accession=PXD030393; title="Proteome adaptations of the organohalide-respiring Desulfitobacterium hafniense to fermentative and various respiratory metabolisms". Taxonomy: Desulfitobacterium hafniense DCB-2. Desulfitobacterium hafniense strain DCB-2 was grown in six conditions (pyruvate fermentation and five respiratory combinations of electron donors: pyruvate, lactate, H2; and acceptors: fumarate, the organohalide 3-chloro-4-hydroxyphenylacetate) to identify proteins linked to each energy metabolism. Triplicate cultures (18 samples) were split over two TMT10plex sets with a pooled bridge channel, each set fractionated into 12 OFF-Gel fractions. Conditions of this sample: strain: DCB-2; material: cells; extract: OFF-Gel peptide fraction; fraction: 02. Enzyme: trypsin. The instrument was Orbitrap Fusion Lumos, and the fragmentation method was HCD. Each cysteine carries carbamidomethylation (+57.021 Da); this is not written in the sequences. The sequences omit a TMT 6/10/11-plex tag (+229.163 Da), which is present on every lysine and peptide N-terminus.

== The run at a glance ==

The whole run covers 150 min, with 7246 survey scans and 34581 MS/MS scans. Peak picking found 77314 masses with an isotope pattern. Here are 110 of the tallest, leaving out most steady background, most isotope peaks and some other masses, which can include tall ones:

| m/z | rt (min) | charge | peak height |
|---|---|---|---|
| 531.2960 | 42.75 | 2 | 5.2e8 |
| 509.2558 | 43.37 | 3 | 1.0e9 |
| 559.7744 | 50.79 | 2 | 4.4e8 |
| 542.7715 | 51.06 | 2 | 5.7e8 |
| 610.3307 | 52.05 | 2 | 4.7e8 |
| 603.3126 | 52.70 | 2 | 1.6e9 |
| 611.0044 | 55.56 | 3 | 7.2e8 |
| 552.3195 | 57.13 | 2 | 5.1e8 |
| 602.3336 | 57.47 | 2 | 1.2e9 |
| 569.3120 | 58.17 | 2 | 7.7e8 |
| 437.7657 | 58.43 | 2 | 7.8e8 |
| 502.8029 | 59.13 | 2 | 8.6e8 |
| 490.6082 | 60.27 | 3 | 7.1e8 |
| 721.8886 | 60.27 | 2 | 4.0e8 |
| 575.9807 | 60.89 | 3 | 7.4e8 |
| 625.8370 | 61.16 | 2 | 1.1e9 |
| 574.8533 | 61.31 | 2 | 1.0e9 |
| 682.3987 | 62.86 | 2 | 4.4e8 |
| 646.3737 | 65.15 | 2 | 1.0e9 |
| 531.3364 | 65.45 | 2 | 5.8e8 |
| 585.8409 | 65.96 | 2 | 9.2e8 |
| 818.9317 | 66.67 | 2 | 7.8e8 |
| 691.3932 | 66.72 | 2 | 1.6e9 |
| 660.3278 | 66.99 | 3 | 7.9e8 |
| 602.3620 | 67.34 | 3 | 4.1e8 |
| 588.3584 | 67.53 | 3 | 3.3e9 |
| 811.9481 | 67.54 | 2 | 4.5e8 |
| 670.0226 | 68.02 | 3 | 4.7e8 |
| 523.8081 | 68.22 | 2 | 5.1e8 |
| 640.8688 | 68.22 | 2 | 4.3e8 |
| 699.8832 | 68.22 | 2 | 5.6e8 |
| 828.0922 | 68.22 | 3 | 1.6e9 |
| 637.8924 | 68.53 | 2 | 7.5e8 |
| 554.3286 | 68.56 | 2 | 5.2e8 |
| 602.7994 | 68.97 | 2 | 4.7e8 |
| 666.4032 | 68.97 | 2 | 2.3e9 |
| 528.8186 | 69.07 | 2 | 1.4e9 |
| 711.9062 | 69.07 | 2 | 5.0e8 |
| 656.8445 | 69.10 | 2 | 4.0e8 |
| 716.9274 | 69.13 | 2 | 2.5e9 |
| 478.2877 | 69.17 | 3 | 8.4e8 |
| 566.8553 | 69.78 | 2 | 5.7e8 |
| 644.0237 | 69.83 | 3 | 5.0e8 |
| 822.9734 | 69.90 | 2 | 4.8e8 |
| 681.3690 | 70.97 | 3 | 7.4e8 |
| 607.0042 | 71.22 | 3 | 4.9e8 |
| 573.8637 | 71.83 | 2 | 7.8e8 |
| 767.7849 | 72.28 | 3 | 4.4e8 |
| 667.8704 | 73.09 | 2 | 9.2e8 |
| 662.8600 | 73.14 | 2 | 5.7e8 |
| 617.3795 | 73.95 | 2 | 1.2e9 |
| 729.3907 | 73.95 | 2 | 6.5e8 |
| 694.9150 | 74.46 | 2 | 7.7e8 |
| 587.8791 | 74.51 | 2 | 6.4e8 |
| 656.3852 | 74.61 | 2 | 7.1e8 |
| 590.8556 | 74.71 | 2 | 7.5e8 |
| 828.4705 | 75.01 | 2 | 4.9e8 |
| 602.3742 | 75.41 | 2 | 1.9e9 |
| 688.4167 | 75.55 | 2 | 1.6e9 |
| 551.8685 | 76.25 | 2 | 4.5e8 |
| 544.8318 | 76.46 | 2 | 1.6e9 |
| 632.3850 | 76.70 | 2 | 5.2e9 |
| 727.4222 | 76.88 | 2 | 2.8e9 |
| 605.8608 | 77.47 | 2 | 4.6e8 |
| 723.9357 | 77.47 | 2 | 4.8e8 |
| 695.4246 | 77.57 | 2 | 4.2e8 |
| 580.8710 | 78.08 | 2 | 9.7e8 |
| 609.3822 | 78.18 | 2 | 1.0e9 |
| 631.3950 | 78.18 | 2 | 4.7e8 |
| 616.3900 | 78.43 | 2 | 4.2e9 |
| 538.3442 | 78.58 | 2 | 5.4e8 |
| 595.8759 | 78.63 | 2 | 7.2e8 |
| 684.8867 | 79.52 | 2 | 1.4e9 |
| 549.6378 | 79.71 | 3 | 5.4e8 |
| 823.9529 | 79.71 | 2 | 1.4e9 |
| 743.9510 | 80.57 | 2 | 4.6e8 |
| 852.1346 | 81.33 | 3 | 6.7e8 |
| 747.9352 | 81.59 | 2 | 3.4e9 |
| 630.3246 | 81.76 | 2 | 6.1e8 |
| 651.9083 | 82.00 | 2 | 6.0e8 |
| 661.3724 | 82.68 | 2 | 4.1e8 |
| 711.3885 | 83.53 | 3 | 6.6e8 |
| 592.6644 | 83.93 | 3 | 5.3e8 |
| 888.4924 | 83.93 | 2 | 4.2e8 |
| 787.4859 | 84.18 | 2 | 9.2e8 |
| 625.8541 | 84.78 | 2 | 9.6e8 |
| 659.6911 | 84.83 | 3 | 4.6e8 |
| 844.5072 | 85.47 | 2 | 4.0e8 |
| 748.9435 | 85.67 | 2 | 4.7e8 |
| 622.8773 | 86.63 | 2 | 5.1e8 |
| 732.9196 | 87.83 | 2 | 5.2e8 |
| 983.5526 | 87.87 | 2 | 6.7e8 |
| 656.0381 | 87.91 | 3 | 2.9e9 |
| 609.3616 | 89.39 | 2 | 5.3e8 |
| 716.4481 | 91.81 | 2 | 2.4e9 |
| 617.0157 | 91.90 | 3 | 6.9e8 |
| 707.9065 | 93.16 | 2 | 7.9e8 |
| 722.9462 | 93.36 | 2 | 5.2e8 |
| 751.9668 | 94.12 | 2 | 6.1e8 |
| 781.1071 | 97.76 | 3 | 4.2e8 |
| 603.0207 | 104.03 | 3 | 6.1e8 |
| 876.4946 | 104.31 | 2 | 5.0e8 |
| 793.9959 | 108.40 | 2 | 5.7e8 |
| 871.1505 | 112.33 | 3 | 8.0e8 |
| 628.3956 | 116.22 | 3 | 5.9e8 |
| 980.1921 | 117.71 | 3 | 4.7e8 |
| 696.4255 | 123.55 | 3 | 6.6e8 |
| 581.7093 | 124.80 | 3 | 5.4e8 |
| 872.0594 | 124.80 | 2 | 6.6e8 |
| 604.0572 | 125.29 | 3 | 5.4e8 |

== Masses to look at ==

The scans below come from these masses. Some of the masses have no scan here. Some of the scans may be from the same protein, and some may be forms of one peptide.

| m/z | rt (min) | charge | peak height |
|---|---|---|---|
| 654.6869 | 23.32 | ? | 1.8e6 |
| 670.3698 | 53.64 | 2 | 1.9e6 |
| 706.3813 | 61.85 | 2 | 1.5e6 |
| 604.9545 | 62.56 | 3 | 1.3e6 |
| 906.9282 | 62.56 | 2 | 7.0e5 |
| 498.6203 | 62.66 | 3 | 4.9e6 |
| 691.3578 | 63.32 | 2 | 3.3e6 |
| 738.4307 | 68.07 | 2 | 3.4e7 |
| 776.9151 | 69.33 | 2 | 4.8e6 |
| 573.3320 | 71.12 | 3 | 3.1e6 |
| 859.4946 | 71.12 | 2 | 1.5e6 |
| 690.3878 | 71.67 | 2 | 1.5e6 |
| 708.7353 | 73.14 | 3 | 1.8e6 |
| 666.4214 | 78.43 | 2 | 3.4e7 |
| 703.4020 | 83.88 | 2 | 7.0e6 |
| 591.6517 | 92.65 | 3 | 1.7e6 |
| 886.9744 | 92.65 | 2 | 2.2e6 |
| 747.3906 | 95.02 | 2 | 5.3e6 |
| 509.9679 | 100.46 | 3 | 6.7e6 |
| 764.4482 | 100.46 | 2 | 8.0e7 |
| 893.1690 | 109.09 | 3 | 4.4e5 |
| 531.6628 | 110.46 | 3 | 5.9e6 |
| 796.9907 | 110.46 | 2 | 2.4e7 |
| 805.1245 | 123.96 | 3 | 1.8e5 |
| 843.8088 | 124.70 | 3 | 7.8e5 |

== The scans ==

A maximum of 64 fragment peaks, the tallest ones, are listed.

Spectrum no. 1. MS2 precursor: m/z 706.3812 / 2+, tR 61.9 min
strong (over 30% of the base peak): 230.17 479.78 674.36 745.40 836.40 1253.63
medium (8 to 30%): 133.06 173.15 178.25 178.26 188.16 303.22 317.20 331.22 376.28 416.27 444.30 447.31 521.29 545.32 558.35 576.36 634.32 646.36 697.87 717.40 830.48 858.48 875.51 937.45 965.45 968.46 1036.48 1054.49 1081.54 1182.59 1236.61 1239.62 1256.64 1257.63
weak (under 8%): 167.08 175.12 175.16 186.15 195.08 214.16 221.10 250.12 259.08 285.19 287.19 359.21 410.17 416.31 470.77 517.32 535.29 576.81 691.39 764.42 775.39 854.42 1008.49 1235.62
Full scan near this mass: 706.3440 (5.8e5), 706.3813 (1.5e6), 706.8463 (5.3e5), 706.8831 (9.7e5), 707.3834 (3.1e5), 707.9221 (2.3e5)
Top hit: TLNM[Dioxidation]DEAK
Estimated confidence: 90%
Source protein: Glutamine--scyllo-inositol transaminase (Dhaf_4493, B8FWJ6)
Labelled peaks: y1 = 376.28, y2 = 447.31, y3 = 576.36, y4 = 691.39, y5 = 854.42, y6 = 968.46, y7 = 1081.54, b1 = 331.22, b2 = 444.30, b3 = 558.35, b5 = 836.40, b6 = 965.45, b7 = 1036.48, y4-NH3 = 674.36, a1 = 303.22, a2 = 416.31, a6 = 937.45, a7 = 1008.49, p-NH3(2+) = 697.87, intact tag = 230.17

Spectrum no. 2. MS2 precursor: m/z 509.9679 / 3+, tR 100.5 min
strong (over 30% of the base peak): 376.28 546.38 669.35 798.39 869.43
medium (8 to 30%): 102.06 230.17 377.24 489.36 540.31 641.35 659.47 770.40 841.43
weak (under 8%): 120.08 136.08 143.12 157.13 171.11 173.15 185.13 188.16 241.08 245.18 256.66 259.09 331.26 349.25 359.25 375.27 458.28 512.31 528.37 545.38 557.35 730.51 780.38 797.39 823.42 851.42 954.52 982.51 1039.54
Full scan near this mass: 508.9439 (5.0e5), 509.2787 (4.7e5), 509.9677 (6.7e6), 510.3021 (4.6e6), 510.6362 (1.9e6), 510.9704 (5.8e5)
Top hit: FYEEALGLK
Estimated confidence: 99%
Source protein: Glyoxalase/bleomycin resistance protein/dioxygenase (Dhaf_4885, B8G0E3)
Labelled peaks: y1 = 376.28, y2 = 489.36, y2(2+) = 245.18, y3 = 546.38, y4 = 659.47, y5 = 730.51, b1 = 377.24, b2 = 540.31, b3 = 669.35, b4 = 798.39, b5 = 869.43, b6 = 982.51, b7 = 1039.54, y1-NH3 = 359.25, y3-H2O = 528.37, b4-H2O = 780.38, b5-H2O = 851.42, a1 = 349.25, a2 = 512.31, a3 = 641.35, a4 = 770.40, a5 = 841.43, a6 = 954.52, LG-CO internal = 143.12, AL-CO internal = 157.13, LG internal = 171.11, AL internal = 185.13, EE-H2O internal = 241.08, EE internal = 259.09, imm(E) = 102.06, imm(F) = 120.08, imm(Y) = 136.08, intact tag = 230.17

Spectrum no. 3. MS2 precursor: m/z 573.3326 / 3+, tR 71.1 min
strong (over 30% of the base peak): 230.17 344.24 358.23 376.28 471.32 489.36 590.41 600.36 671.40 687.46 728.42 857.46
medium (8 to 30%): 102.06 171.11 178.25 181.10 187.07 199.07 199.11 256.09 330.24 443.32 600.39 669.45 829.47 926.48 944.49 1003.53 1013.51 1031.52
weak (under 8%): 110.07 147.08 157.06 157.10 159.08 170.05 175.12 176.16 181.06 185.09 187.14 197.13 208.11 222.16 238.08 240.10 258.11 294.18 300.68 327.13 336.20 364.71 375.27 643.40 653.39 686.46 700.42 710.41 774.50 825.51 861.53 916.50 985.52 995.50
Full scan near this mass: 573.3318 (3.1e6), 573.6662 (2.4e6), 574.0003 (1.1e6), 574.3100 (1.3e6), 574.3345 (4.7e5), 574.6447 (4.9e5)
Top hit: QIEAGESSPTIK
Estimated confidence: 99%
Source protein: Transcriptional regulator, XRE family (Dhaf_0945, B8FYC1)
Labelled peaks: y1 = 376.28, y2 = 489.36, y3 = 590.41, y4 = 687.46, y4(2+) = 344.24, y5 = 774.50, y6 = 861.53, b1 = 358.23, b2 = 471.32, b3 = 600.36, b4 = 671.40, b5 = 728.42, b6 = 857.46, b7 = 944.49, b8 = 1031.52, y4-H2O = 669.45, b4-H2O = 653.39, b5-H2O = 710.41, b7-H2O = 926.48, b8-H2O = 1013.51, a1 = 330.24, a2 = 443.32, a4 = 643.40, a5 = 700.42, a6 = 829.47, a7 = 916.50, a8 = 1003.53, SP-CO internal = 157.10, GE-CO internal = 159.08, PT-CO internal = 171.11, PT-H2O internal = 181.10, SP internal = 185.09, GE internal = 187.07, PT internal = 199.11, EAG-H2O internal = 240.10, EAG internal = 258.11, imm(E) = 102.06, intact tag = 230.17

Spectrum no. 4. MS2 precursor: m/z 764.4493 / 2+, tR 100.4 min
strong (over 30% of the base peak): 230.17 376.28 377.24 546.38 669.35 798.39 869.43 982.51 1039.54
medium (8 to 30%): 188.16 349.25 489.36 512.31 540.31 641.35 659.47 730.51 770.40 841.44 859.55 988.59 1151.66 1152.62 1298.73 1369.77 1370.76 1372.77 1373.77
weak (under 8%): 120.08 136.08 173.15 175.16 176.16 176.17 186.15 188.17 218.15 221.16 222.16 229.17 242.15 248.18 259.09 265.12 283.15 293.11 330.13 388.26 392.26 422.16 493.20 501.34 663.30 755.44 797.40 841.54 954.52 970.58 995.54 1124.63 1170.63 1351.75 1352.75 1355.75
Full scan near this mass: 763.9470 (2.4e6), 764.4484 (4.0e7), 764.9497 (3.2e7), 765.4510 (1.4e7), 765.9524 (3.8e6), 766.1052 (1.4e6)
Same neutral mass as scan 2, in a different charge state and at about the same time. Recurring here: that scan's b5, b6, b7, y1, y2, y3, y4 and y5.
Top hit: FYEEALGLK
Estimated confidence: 99%
Source protein: Glyoxalase/bleomycin resistance protein/dioxygenase (Dhaf_4885, B8G0E3)
Labelled peaks: y1 = 376.28, y2 = 489.36, y3 = 546.38, y4 = 659.47, y5 = 730.51, y6 = 859.55, y7 = 988.59, y8 = 1151.66, b1 = 377.24, b2 = 540.31, b3 = 669.35, b4 = 798.39, b5 = 869.43, b6 = 982.51, b7 = 1039.54, b8 = 1152.62, y6-H2O = 841.54, y7-H2O = 970.58, a1 = 349.25, a2 = 512.31, a3 = 641.35, a4 = 770.40, a5 = 841.44, a6 = 954.52, a8 = 1124.63, p-H2O(2+) = 755.44, ALG internal = 242.15, EE internal = 259.09, YE-CO internal = 265.12, YE internal = 293.11, EEA internal = 330.13, YEE internal = 422.16, YEEA internal = 493.20, imm(F) = 120.08, imm(Y) = 136.08, intact tag = 230.17

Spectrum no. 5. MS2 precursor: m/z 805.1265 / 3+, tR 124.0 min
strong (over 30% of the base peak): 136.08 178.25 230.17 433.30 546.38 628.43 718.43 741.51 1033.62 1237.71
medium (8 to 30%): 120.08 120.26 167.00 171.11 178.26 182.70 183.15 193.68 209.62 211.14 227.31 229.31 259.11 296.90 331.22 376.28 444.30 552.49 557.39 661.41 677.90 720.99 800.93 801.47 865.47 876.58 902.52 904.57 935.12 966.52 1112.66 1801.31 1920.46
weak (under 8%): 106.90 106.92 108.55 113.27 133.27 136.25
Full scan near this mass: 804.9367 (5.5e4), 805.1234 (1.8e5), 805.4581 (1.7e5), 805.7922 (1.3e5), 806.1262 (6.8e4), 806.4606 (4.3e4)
Top hit: TLLALYEFGPLTM[Oxidation]GDLGK
Estimated confidence: 99%
Source protein: Transcriptional regulator, MarR family (Dhaf_4406, B8FVK9)
Labelled peaks: y1 = 376.28, y2 = 433.30, y3 = 546.38, y4 = 661.41, y5 = 718.43, y6 = 865.47, y7 = 966.52, b1 = 331.22, b2 = 444.30, b3 = 557.39, b4 = 628.43, b5 = 741.51, b6 = 904.57, b7 = 1033.62, b9 = 1237.71, y6-CH4SO = 801.47, y7-CH4SO = 902.52, y9-CH4SO = 1112.66, a6 = 876.58, LG internal = 171.11, PL-CO internal = 183.15, PL internal = 211.14, imm(F) = 120.08, imm(Y) = 136.08, intact tag = 230.17

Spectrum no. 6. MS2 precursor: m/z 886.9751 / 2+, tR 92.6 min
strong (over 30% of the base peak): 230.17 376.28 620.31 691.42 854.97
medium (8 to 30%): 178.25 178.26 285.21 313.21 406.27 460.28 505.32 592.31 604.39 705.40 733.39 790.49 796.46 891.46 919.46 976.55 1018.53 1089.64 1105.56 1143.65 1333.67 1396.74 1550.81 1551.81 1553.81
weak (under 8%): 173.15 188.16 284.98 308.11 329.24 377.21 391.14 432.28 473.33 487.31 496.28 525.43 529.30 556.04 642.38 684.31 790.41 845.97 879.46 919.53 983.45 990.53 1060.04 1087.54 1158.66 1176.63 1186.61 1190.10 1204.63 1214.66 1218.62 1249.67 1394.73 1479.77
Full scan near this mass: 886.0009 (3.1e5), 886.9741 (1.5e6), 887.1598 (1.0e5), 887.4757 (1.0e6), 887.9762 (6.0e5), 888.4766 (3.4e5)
Top hit: M[Oxidation]FCIGEVSVEK
Estimated confidence: 99%
Source protein: Methionine aminopeptidase (map, B8FQ36)
Labelled peaks: y1 = 376.28, y2 = 505.32, y3 = 604.39, y4 = 691.42, y5 = 790.49, y6 = 919.53, y7 = 976.55, y8 = 1089.64, y9 = 1249.67, y10 = 1396.74, b1 = 377.21, b3 = 684.31, b6 = 983.45, y2-H2O = 487.31, b2-CH4SO = 460.28, b3-CH4SO = 620.31, b4-CH4SO = 733.39, b5-CH4SO = 790.41, b6-CH4SO = 919.46, b7-CH4SO = 1018.53, b8-CH4SO = 1105.56, b9-CH4SO = 1204.63, b10-CH4SO = 1333.67, a2 = 496.28, p-CH4SO(2+) = 854.97, intact tag = 230.17

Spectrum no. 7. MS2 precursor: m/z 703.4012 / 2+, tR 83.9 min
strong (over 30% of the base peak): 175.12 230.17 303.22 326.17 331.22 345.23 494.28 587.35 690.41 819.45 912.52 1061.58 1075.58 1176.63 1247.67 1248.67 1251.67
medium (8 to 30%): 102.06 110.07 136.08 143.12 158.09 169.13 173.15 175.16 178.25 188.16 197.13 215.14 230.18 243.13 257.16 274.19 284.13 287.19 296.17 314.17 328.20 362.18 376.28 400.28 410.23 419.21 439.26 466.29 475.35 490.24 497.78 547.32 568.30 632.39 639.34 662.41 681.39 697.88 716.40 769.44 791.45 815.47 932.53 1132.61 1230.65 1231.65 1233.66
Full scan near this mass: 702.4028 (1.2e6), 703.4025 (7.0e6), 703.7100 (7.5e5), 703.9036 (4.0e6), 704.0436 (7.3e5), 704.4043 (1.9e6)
Top hit: TYPVELEAVR
Estimated confidence: 99%
Source protein: Transcriptional regulator, MarR family (Dhaf_4406, B8FVK9)
Labelled peaks: y1 = 175.12, y2 = 274.19, y3 = 345.23, y5 = 587.35, y6 = 716.40, y7 = 815.47, y8 = 912.52, y9 = 1075.58, b1 = 331.22, b2 = 494.28, b4 = 690.41, b5 = 819.45, b6 = 932.53, b7 = 1061.58, b8 = 1132.61, y1-NH3 = 158.09, y2-NH3 = 257.16, y3-NH3 = 328.20, a1 = 303.22, a2 = 466.29, a4 = 662.41, a5 = 791.45, PV-CO internal = 169.13, PV internal = 197.13, EL-CO internal = 215.14, EL internal = 243.13, LEA internal = 314.17, PVE internal = 326.17, PVEL internal = 439.26, PVELE internal = 568.30, PVELEA internal = 639.34, imm(E) = 102.06, imm(Y) = 136.08, intact tag = 230.17

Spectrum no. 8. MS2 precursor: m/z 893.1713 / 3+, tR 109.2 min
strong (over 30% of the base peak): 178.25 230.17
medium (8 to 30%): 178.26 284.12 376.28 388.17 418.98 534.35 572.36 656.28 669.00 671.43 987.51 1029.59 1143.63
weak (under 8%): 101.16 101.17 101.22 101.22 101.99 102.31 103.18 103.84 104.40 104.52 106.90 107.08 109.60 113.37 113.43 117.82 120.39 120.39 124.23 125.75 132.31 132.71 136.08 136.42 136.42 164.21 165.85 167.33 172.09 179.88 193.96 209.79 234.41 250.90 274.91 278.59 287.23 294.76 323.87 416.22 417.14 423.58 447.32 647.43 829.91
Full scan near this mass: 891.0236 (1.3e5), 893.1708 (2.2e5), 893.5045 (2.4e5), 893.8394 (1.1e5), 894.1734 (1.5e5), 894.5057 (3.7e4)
Top hit: unidentified

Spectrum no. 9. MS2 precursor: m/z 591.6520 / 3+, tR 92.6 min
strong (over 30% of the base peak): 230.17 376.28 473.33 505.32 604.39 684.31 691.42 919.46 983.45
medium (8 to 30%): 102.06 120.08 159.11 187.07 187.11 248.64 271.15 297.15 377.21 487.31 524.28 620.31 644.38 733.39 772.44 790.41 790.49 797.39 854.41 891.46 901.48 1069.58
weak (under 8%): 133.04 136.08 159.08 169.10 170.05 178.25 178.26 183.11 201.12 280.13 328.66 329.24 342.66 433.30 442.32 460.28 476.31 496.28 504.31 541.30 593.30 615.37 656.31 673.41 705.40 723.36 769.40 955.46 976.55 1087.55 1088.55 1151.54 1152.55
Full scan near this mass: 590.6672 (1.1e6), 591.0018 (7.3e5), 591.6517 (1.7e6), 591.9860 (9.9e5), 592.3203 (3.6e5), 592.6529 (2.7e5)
Same neutral mass as scan 6, in a different charge state and at about the same time. Shared peaks include scan 6's b3, b6, y1, y2, y3, y4, y5 and y7.
Top hit: M[Oxidation]FCIGEVSVEK
Estimated confidence: 99%
Source protein: Methionine aminopeptidase (map, B8FQ36)
Labelled peaks: y1 = 376.28, y2 = 505.32, y3 = 604.39, y4 = 691.42, y5 = 790.49, y7 = 976.55, b1 = 377.21, b2 = 524.28, b3 = 684.31, b4 = 797.39, b5 = 854.41, b6 = 983.45, y2-H2O = 487.31, y4-H2O = 673.41, b2-CH4SO = 460.28, b3-CH4SO = 620.31, b4-CH4SO = 733.39, b5-CH4SO = 790.41, b6-CH4SO = 919.46, b8-H2O = 1151.54, a2 = 496.28, a3 = 656.31, a4 = 769.40, a6 = 955.46, GE-CO internal = 159.08, VS-CO internal = 159.11, VS-H2O internal = 169.10, GE internal = 187.07, VS internal = 187.11, imm(E) = 102.06, imm(F) = 120.08, imm(C(cam)) = 133.04, intact tag = 230.17, b8-H2O isotope = 1152.55

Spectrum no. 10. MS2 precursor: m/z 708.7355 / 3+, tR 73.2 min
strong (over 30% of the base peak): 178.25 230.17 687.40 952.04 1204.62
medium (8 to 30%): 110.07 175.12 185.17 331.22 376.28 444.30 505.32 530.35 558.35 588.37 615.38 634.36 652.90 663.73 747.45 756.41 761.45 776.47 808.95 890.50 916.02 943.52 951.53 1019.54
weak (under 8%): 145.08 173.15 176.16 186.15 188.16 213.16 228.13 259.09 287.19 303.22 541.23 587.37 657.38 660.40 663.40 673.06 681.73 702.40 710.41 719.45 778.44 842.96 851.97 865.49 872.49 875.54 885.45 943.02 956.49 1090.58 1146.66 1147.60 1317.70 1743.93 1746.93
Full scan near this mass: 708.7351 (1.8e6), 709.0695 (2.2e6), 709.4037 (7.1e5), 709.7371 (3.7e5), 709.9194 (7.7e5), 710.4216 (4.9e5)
Against scan 1, this peptide measures about 712.44 Da heavier. Recurring here: that scan's b1, b2, b3 and y1.
Top hit: TLNM[Oxidation]DEAKLEEK
Estimated confidence: 99%
Source protein: Glutamine--scyllo-inositol transaminase (Dhaf_4493, B8FWJ6)
Labelled peaks: y1 = 376.28, y2 = 505.32, y3 = 634.36, y4 = 747.45, y6(2+) = 588.37, y7(2+) = 652.90, y8(2+) = 710.41, b1 = 331.22, b2 = 444.30, b3 = 558.35, b5-CH4SO = 756.41, b6-CH4SO = 885.45, b7-CH4SO = 956.49, a1 = 303.22, a3 = 530.35, p-CH4SO(3+) = 687.40, intact tag = 230.17

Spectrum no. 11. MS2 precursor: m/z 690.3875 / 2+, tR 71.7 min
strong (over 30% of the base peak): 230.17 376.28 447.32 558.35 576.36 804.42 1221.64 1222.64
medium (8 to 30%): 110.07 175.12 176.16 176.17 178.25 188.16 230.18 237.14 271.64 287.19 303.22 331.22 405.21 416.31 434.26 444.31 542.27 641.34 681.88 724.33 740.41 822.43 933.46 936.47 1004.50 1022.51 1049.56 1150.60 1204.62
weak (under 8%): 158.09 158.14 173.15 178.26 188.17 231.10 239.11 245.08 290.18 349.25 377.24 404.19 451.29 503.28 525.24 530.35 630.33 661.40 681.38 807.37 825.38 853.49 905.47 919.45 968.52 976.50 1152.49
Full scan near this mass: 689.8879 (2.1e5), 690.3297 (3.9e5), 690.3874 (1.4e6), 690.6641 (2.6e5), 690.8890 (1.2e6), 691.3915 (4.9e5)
Against scan 1, this peptide measures about 31.99 Da lighter. The peaks in common include that scan's b1, b2, b3, y1, y2 and y3. Shifted by that mass: scan 1's b5 to 804.42, b6 to 933.46, b7 to 1004.50, y5 to 822.43, y6 to 936.47.
Top hit: TLNMDEAK
Estimated confidence: 99%
Source protein: Glutamine--scyllo-inositol transaminase (Dhaf_4493, B8FWJ6)
Labelled peaks: y1 = 376.28, y2 = 447.32, y3 = 576.36, y5 = 822.43, y6 = 936.47, y7 = 1049.56, b1 = 331.22, b2 = 444.31, b3 = 558.35, b5 = 804.42, b6 = 933.46, b7 = 1004.50, y6-NH3 = 919.45, a1 = 303.22, a2 = 416.31, a3 = 530.35, a6 = 905.47, a7 = 976.50, p-H2O(2+) = 681.38, p-NH3(2+) = 681.88, intact tag = 230.17

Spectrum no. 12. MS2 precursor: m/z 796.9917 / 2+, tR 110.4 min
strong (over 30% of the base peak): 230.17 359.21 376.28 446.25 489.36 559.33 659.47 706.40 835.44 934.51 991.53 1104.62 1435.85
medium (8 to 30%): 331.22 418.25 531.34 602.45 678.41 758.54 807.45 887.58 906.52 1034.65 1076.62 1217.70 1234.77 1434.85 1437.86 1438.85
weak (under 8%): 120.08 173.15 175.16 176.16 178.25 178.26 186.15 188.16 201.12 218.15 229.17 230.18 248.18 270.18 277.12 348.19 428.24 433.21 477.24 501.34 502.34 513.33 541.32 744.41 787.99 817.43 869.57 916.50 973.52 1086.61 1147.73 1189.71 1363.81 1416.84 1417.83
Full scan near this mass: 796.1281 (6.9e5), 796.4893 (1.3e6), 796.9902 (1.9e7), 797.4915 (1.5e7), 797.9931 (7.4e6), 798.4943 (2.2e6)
Top hit: ESLFEVGLIK
Estimated confidence: 99%
Source protein: Large ribosomal subunit protein uL15 (rplO, B8G1Y5)
Labelled peaks: y1 = 376.28, y2 = 489.36, y3 = 602.45, y4 = 659.47, y5 = 758.54, y6 = 887.58, y7 = 1034.65, y8 = 1147.73, y9 = 1234.77, b1 = 359.21, b2 = 446.25, b3 = 559.33, b4 = 706.40, b5 = 835.44, b6 = 934.51, b7 = 991.53, b8 = 1104.62, b9 = 1217.70, y6-H2O = 869.57, b2-H2O = 428.24, b3-H2O = 541.32, b5-H2O = 817.43, b6-H2O = 916.50, b7-H2O = 973.52, b8-H2O = 1086.61, a1 = 331.22, a2 = 418.25, a3 = 531.34, a4 = 678.41, a5 = 807.45, a6 = 906.52, a8 = 1076.62, a9 = 1189.71, p-H2O(2+) = 787.99, SL internal = 201.12, VGL internal = 270.18, FE internal = 277.12, SLF internal = 348.19, FEVG internal = 433.21, SLFE internal = 477.24, imm(F) = 120.08, intact tag = 230.17

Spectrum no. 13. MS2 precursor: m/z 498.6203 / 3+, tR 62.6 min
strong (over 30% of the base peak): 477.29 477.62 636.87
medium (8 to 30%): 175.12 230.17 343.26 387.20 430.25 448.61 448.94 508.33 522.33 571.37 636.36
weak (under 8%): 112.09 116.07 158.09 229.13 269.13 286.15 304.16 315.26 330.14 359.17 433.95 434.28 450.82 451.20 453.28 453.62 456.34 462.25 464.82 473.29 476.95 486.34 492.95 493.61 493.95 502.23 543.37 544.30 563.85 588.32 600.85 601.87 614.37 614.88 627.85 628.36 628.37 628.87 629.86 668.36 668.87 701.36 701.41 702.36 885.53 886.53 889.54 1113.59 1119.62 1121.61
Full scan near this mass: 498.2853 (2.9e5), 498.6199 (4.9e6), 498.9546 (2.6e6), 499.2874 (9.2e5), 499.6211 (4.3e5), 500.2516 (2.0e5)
Top hit: IIDKDM[Oxidation]ER
Estimated confidence: 99%
Source protein: Trk system potassium uptake protein TrkA (Dhaf_2907, B8FYK7)
Labelled peaks: y1 = 175.12, y2 = 304.16, y3 = 451.20, y5(2+) = 462.25, b1 = 343.26, b2 = 456.34, b3 = 571.37, b4(2+) = 464.82, b5(2+) = 522.33, y1-NH3 = 158.09, y2-H2O = 286.15, y3-CH4SO = 387.20, y4-CH4SO = 502.23, y5-CH4SO(2+) = 430.25, a1 = 315.26, a3 = 543.37, p-CH4SO(3+) = 477.29, DKD internal = 588.32, IDKD internal = 701.41, imm(R-NH3) = 112.09, intact tag = 230.17, p-CH4SO(3+) isotope = 477.62

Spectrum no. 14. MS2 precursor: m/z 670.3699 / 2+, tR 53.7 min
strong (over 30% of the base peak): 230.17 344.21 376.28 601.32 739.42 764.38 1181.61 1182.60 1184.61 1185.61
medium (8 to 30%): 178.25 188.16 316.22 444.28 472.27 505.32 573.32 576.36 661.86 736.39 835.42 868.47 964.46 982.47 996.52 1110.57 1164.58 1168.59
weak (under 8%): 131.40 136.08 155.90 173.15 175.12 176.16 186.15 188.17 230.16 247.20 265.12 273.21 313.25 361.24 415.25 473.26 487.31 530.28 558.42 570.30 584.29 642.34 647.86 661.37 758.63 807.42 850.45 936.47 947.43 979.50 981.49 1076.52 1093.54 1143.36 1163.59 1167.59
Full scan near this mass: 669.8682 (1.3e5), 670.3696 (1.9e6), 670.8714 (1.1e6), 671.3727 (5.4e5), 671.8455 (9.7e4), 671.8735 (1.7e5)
Top hit: NQEYAEK
Estimated confidence: 99%
Source protein: Trk system potassium uptake protein TrkA (Dhaf_2907, B8FYK7)
Labelled peaks: y1 = 376.28, y2 = 505.32, y3 = 576.36, y4 = 739.42, y5 = 868.47, y6 = 996.52, b1 = 344.21, b2 = 472.27, b3 = 601.32, b4 = 764.38, b5 = 835.42, b6 = 964.46, y2-H2O = 487.31, y5-H2O = 850.45, y6-NH3 = 979.50, b3-NH3 = 584.29, b6-NH3 = 947.43, a1 = 316.22, a2 = 444.28, a3 = 573.32, a4 = 736.39, a5 = 807.42, a6 = 936.47, p-H2O(2+) = 661.37, p-NH3(2+) = 661.86, imm(Y) = 136.08, intact tag = 230.17

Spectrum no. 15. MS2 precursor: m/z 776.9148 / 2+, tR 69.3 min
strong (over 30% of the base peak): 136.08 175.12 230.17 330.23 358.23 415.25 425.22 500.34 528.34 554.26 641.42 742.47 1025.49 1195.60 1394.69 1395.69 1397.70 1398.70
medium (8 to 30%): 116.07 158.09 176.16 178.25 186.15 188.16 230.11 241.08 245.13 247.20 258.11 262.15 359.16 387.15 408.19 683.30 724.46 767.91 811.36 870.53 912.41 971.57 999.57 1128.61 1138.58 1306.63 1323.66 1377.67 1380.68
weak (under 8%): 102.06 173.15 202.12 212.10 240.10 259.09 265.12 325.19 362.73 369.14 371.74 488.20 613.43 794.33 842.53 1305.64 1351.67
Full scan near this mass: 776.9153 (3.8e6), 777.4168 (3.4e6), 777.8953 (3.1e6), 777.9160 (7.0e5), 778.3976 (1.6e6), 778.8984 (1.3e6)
Top hit: QGILTQEEYSR
Estimated confidence: 99%
Source protein: SHOCT domain-containing protein (Dhaf_1384, B8G2C2)
Labelled peaks: y1 = 175.12, y2 = 262.15, y3 = 425.22, y4 = 554.26, y5 = 683.30, y6 = 811.36, y7 = 912.41, y8 = 1025.49, y9 = 1138.58, y10 = 1195.60, b1 = 358.23, b2 = 415.25, b3 = 528.34, b4 = 641.42, b5 = 742.47, b6 = 870.53, b7 = 999.57, b8 = 1128.61, y1-NH3 = 158.09, y2-NH3 = 245.13, y3-NH3 = 408.19, y6-NH3 = 794.33, b5-H2O = 724.46, a1 = 330.23, a3 = 500.34, a4 = 613.43, a6 = 842.53, a7 = 971.57, p-H2O(2+) = 767.91, TQ-CO internal = 202.12, TQ-H2O internal = 212.10, TQ internal = 230.11, QE-H2O internal = 240.10, EE-H2O internal = 241.08, QE internal = 258.11, EE internal = 259.09, TQE internal = 359.16, QEE-H2O internal = 369.14, QEE internal = 387.15, TQEE internal = 488.20, imm(E) = 102.06, imm(Y) = 136.08, intact tag = 230.17

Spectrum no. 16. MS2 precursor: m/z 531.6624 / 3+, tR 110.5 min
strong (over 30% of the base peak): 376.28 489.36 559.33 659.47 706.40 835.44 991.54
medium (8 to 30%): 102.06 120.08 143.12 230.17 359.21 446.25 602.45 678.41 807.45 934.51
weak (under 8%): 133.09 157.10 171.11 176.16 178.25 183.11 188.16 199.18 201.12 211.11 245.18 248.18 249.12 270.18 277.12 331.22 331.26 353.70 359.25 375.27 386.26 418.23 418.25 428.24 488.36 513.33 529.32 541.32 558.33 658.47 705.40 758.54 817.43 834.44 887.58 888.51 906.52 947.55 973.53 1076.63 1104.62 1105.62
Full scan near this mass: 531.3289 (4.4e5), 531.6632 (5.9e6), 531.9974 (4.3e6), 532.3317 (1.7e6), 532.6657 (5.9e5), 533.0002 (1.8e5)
The same neutral mass as scan 12, in a different charge state and at about the same time. Recurring here: scan 12's b7, b8, y1, y2, y3, y4, y5 and y6.
Top hit: ESLFEVGLIK
Estimated confidence: 99%
Source protein: Large ribosomal subunit protein uL15 (rplO, B8G1Y5)
Labelled peaks: y1 = 376.28, y2 = 489.36, y2(2+) = 245.18, y3 = 602.45, y4 = 659.47, y5 = 758.54, y6 = 887.58, b1 = 359.21, b2 = 446.25, b3 = 559.33, b4 = 706.40, b5 = 835.44, b6 = 934.51, b7 = 991.54, b8 = 1104.62, y1-NH3 = 359.25, b2-H2O = 428.24, b3-H2O = 541.32, b5-H2O = 817.43, b7-H2O = 973.53, a1 = 331.22, a2 = 418.25, a4 = 678.41, a5 = 807.45, a6 = 906.52, a8 = 1076.63, GL-CO internal = 143.12, VG internal = 157.10, GL internal = 171.11, SL-H2O internal = 183.11, SL internal = 201.12, FE-CO internal = 249.12, VGL internal = 270.18, FE internal = 277.12, imm(E) = 102.06, imm(F) = 120.08, intact tag = 230.17, b8 isotope = 1105.62

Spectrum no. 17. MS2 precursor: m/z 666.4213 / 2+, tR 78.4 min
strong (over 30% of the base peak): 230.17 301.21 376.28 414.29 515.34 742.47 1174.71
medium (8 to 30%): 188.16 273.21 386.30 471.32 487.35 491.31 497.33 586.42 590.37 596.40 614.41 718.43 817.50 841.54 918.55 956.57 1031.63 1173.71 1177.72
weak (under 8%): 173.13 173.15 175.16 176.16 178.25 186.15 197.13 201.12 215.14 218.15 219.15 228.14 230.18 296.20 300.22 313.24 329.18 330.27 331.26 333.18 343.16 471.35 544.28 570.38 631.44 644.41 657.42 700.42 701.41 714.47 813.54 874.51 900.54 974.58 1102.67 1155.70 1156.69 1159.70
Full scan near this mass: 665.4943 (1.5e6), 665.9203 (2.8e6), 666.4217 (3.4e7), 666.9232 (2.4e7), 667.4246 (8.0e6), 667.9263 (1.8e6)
Top hit: ALTVQVDK
Estimated confidence: 99%
Source protein: Large ribosomal subunit protein uL15 (rplO, B8G1Y5)
Labelled peaks: y1 = 376.28, y2 = 491.31, y3 = 590.37, y4 = 718.43, y5 = 817.50, y6 = 918.55, y7 = 1031.63, b1 = 301.21, b2 = 414.29, b3 = 515.34, b4 = 614.41, b5 = 742.47, b6 = 841.54, b7 = 956.57, y4-H2O = 700.42, y4-NH3 = 701.41, y6-H2O = 900.54, b3-H2O = 497.33, b4-H2O = 596.40, a1 = 273.21, a2 = 386.30, a3 = 487.35, a4 = 586.42, a5 = 714.47, a6 = 813.54, p-H2O(2+) = 657.42, TV-CO internal = 173.13, LT-H2O internal = 197.13, TV internal = 201.12, LT internal = 215.14, VQ internal = 228.14, TVQ internal = 329.18, QVD internal = 343.16, intact tag = 230.17

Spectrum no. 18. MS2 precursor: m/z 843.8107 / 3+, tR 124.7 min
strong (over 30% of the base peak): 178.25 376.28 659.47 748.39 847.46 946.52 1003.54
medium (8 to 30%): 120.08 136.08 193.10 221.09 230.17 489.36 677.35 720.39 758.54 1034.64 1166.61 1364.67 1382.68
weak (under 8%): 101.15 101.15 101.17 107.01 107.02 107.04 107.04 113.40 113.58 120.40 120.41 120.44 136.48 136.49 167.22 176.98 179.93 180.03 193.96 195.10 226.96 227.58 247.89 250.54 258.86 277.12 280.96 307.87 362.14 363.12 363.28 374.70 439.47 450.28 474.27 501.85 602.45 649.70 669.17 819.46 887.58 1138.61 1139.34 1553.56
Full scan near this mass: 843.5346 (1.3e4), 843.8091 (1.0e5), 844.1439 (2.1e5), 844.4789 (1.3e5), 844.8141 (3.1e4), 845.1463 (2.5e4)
Compared with scan 12, this peptide measures about 936.44 Da heavier. Shared peaks include that scan's y1, y2, y3, y4, y5, y6 and y7. Moved by the same mass: scan 12's b2 to 1382.68 (b11 here).
Top hit: FENGAVVGYESLFEVGLIK
Estimated confidence: 99%
Source protein: Large ribosomal subunit protein uL15 (rplO, B8G1Y5)
Labelled peaks: y1 = 376.28, y2 = 489.36, y3 = 602.45, y4 = 659.47, y5 = 758.54, y6 = 887.58, y7 = 1034.64, b4 = 677.35, b5 = 748.39, b6 = 847.46, b7 = 946.52, b8 = 1003.54, b9 = 1166.61, b11 = 1382.68, b11-H2O = 1364.67, a5 = 720.39, a6 = 819.46, a9 = 1138.61, GY-CO internal = 193.10, GY internal = 221.09, FE internal = 277.12, imm(F) = 120.08, imm(Y) = 136.08, intact tag = 230.17

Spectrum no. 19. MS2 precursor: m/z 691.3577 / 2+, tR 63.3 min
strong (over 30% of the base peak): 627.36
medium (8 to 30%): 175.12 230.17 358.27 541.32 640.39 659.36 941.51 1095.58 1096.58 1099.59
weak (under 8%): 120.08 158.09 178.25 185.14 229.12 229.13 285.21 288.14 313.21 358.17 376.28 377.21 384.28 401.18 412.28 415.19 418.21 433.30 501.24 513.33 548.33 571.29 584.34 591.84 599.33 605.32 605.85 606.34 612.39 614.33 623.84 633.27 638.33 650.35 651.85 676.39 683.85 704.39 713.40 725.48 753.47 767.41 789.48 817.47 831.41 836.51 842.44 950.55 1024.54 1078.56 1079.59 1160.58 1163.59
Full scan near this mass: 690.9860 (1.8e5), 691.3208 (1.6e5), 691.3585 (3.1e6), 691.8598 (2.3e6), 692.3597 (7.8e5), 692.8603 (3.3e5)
Top hit: M[Oxidation]VEVIM[Oxidation]NER
Estimated confidence: 90%
Source protein: Transcriptional regulator, MarR family (Dhaf_4406, B8FVK9)
Labelled peaks: y1 = 175.12, y3 = 418.21, b1 = 377.21, b3 = 605.32, b4 = 704.39, b5 = 817.47, b7 = 1078.56, y1-NH3 = 158.09, y3-NH3 = 401.18, y4-CH4SO = 501.24, y5-CH4SO = 614.33, y6-CH4SO = 713.40, y7-CH4SO = 842.44, y8-CH4SO = 941.51, b2-CH4SO = 412.28, b3-CH4SO = 541.32, b4-CH4SO = 640.39, b5-CH4SO = 753.47, a4 = 676.39, a5 = 789.48, p-CH4SO(2+) = 659.36, intact tag = 230.17

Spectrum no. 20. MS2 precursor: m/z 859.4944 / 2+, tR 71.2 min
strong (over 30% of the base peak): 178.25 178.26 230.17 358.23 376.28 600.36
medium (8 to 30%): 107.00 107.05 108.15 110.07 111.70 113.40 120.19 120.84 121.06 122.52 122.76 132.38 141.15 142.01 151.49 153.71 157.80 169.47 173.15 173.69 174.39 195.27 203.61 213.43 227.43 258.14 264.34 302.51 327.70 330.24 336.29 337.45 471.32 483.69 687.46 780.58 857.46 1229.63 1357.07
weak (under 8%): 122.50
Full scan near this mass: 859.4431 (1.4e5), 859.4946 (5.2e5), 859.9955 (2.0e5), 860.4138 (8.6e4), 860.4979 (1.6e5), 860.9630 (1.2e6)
Same neutral mass as scan 3, in a different charge state and at about the same time. Recurring here: that scan's b1, b2, b3, b6, y1 and y4.
Top hit: QIEAGESSPTIK
Estimated confidence: 99%
Source protein: Transcriptional regulator, XRE family (Dhaf_0945, B8FYC1)
Labelled peaks: y1 = 376.28, y4 = 687.46, b1 = 358.23, b2 = 471.32, b3 = 600.36, b6 = 857.46, b10 = 1229.63, a1 = 330.24, intact tag = 230.17

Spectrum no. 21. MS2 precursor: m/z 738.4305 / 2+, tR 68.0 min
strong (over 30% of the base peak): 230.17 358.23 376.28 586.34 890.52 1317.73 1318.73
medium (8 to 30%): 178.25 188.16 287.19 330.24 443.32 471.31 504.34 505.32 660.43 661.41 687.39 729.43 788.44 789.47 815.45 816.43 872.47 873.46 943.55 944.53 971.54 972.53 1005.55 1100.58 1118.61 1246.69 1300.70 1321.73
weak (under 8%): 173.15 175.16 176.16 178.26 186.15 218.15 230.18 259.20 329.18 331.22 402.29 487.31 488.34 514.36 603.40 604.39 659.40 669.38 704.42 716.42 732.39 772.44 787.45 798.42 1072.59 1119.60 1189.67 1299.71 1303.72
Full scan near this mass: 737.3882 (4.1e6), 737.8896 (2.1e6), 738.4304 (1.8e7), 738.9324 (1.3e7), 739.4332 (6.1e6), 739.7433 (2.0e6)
Top hit: GALDTQGVQ[Deamidated]K
Estimated confidence: 75%
Next best: GALDTQ[Deamidated]GVQK, probability 25%
Source protein: Small ribosomal subunit protein uS12 (rpsL, B8G1W1)
Labelled peaks, taking the likeliest candidate: y1 = 376.28, y2 = 505.32, y3 = 604.39, y4 = 661.41, y5 = 789.47, y6 = 890.52, y7 = 1005.55, y9 = 1189.67, b1 = 287.19, b2 = 358.23, b3 = 471.31, b4 = 586.34, b5 = 687.39, b6 = 815.45, b7 = 872.47, b8 = 971.54, b9 = 1100.58, y2-H2O = 487.31, y5-NH3 = 772.44, b5-H2O = 669.38, b6-NH3 = 798.42, a1 = 259.20, a2 = 330.24, a3 = 443.32, a5 = 659.40, a6 = 787.45, a8 = 943.55, a9 = 1072.59, p-H2O(2+) = 729.43, intact tag = 230.17

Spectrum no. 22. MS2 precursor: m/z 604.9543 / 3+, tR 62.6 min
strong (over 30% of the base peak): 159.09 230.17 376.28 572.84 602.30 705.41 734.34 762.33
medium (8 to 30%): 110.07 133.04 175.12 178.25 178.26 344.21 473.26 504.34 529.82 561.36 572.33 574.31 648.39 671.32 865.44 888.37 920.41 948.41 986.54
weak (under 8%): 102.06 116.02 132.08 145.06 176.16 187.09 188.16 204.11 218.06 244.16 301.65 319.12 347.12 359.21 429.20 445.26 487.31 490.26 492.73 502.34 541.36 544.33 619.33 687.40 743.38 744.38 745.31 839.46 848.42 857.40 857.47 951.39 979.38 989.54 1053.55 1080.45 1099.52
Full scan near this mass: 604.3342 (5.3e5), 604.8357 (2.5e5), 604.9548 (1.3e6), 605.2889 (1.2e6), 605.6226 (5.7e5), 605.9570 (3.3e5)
Top hit: NEECWCGSGQK
Estimated confidence: 99%
Source protein: Methionine aminopeptidase (map, B8FQ36)
Labelled peaks: y1 = 376.28, y2 = 504.34, y3 = 561.36, y4 = 648.39, y5 = 705.41, y6 = 865.44, b1 = 344.21, b2 = 473.26, b3 = 602.30, b4 = 762.33, b5 = 948.41, y2-NH3 = 487.31, y2-NH3(2+) = 244.16, y3-NH3 = 544.33, y5-H2O = 687.40, y6-NH3 = 848.42, b4-NH3 = 745.31, a2 = 445.26, a3 = 574.31, a4 = 734.34, a5 = 920.41, GS internal = 145.06, CG internal = 218.06, CW-CO internal = 319.12, CW internal = 347.12, imm(E) = 102.06, imm(C(cam)) = 133.04, imm(W) = 159.09, intact tag = 230.17

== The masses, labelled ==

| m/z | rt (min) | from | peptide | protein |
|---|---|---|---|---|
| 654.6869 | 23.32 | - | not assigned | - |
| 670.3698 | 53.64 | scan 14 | NQEYAEK | Trk system potassium uptake protein TrkA (B8FYK7) |
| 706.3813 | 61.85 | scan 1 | TLNM[Dioxidation]DEAK | Glutamine--scyllo-inositol transaminase (B8FWJ6) |
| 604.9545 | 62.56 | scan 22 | NEECWCGSGQK | map |
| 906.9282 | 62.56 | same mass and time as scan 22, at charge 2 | NEECWCGSGQK | map |
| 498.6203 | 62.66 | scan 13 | IIDKDM[Oxidation]ER | Trk system potassium uptake protein TrkA (B8FYK7) |
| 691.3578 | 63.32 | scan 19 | M[Oxidation]VEVIM[Oxidation]NER | Transcriptional regulator, MarR family (B8FVK9) |
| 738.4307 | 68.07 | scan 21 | GALDTQGVQ[Deamidated]K (site uncertain) | rpsL |
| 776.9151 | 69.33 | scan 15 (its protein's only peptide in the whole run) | QGILTQEEYSR | SHOCT domain-containing protein (B8G2C2) (rests on one peptide) |
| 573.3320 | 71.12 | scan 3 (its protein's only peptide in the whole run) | QIEAGESSPTIK | Transcriptional regulator, XRE family (B8FYC1) (rests on one peptide) |
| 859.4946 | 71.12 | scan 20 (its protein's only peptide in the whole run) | QIEAGESSPTIK | Transcriptional regulator, XRE family (B8FYC1) (rests on one peptide) |
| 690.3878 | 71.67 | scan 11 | TLNMDEAK | Glutamine--scyllo-inositol transaminase (B8FWJ6) |
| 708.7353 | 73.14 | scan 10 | TLNM[Oxidation]DEAKLEEK | Glutamine--scyllo-inositol transaminase (B8FWJ6) |
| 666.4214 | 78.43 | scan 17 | ALTVQVDK | rplO |
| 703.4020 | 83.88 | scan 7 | TYPVELEAVR | Transcriptional regulator, MarR family (B8FVK9) |
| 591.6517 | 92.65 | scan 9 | M[Oxidation]FCIGEVSVEK | map |
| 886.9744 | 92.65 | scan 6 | M[Oxidation]FCIGEVSVEK | map |
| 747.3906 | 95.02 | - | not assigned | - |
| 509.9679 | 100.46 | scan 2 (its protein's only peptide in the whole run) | FYEEALGLK | Glyoxalase/bleomycin resistance protein/dioxygenase (B8G0E3) (rests on one peptide) |
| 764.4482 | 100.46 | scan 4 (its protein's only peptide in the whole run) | FYEEALGLK | Glyoxalase/bleomycin resistance protein/dioxygenase (B8G0E3) (rests on one peptide) |
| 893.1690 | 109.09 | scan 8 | not assigned | - |
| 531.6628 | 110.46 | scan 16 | ESLFEVGLIK | rplO |
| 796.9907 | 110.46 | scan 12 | ESLFEVGLIK | rplO |
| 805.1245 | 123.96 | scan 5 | TLLALYEFGPLTM[Oxidation]GDLGK | Transcriptional regulator, MarR family (B8FVK9) |
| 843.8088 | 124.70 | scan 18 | FENGAVVGYESLFEVGLIK | rplO |

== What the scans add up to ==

- Scans 1, 10 and 11: 2 peptides of Glutamine--scyllo-inositol transaminase (Dhaf_4493, B8FWJ6). These scans cover residues 109-120 of its 370 residues.
- Scans 5, 7 and 19: 3 peptides of Transcriptional regulator, MarR family (Dhaf_4406, B8FVK9). These scans cover residues 42-59, 104-112 and 148-157 of its 168 residues.
- Scans 6, 9 and 22: 2 peptides of Methionine aminopeptidase (map, B8FQ36). These scans cover residues 8-18 and 152-162 of its 291 residues.
- Scans 12, 16, 17 and 18: 3 peptides of Large ribosomal subunit protein uL15 (rplO, B8G1Y5). These scans cover residues 86-104 and 121-128 of its 147 residues.
- Scans 13 and 14: 2 peptides of Trk system potassium uptake protein TrkA (Dhaf_2907, B8FYK7). These scans cover residues 100-106 and 255-262 of its 450 residues.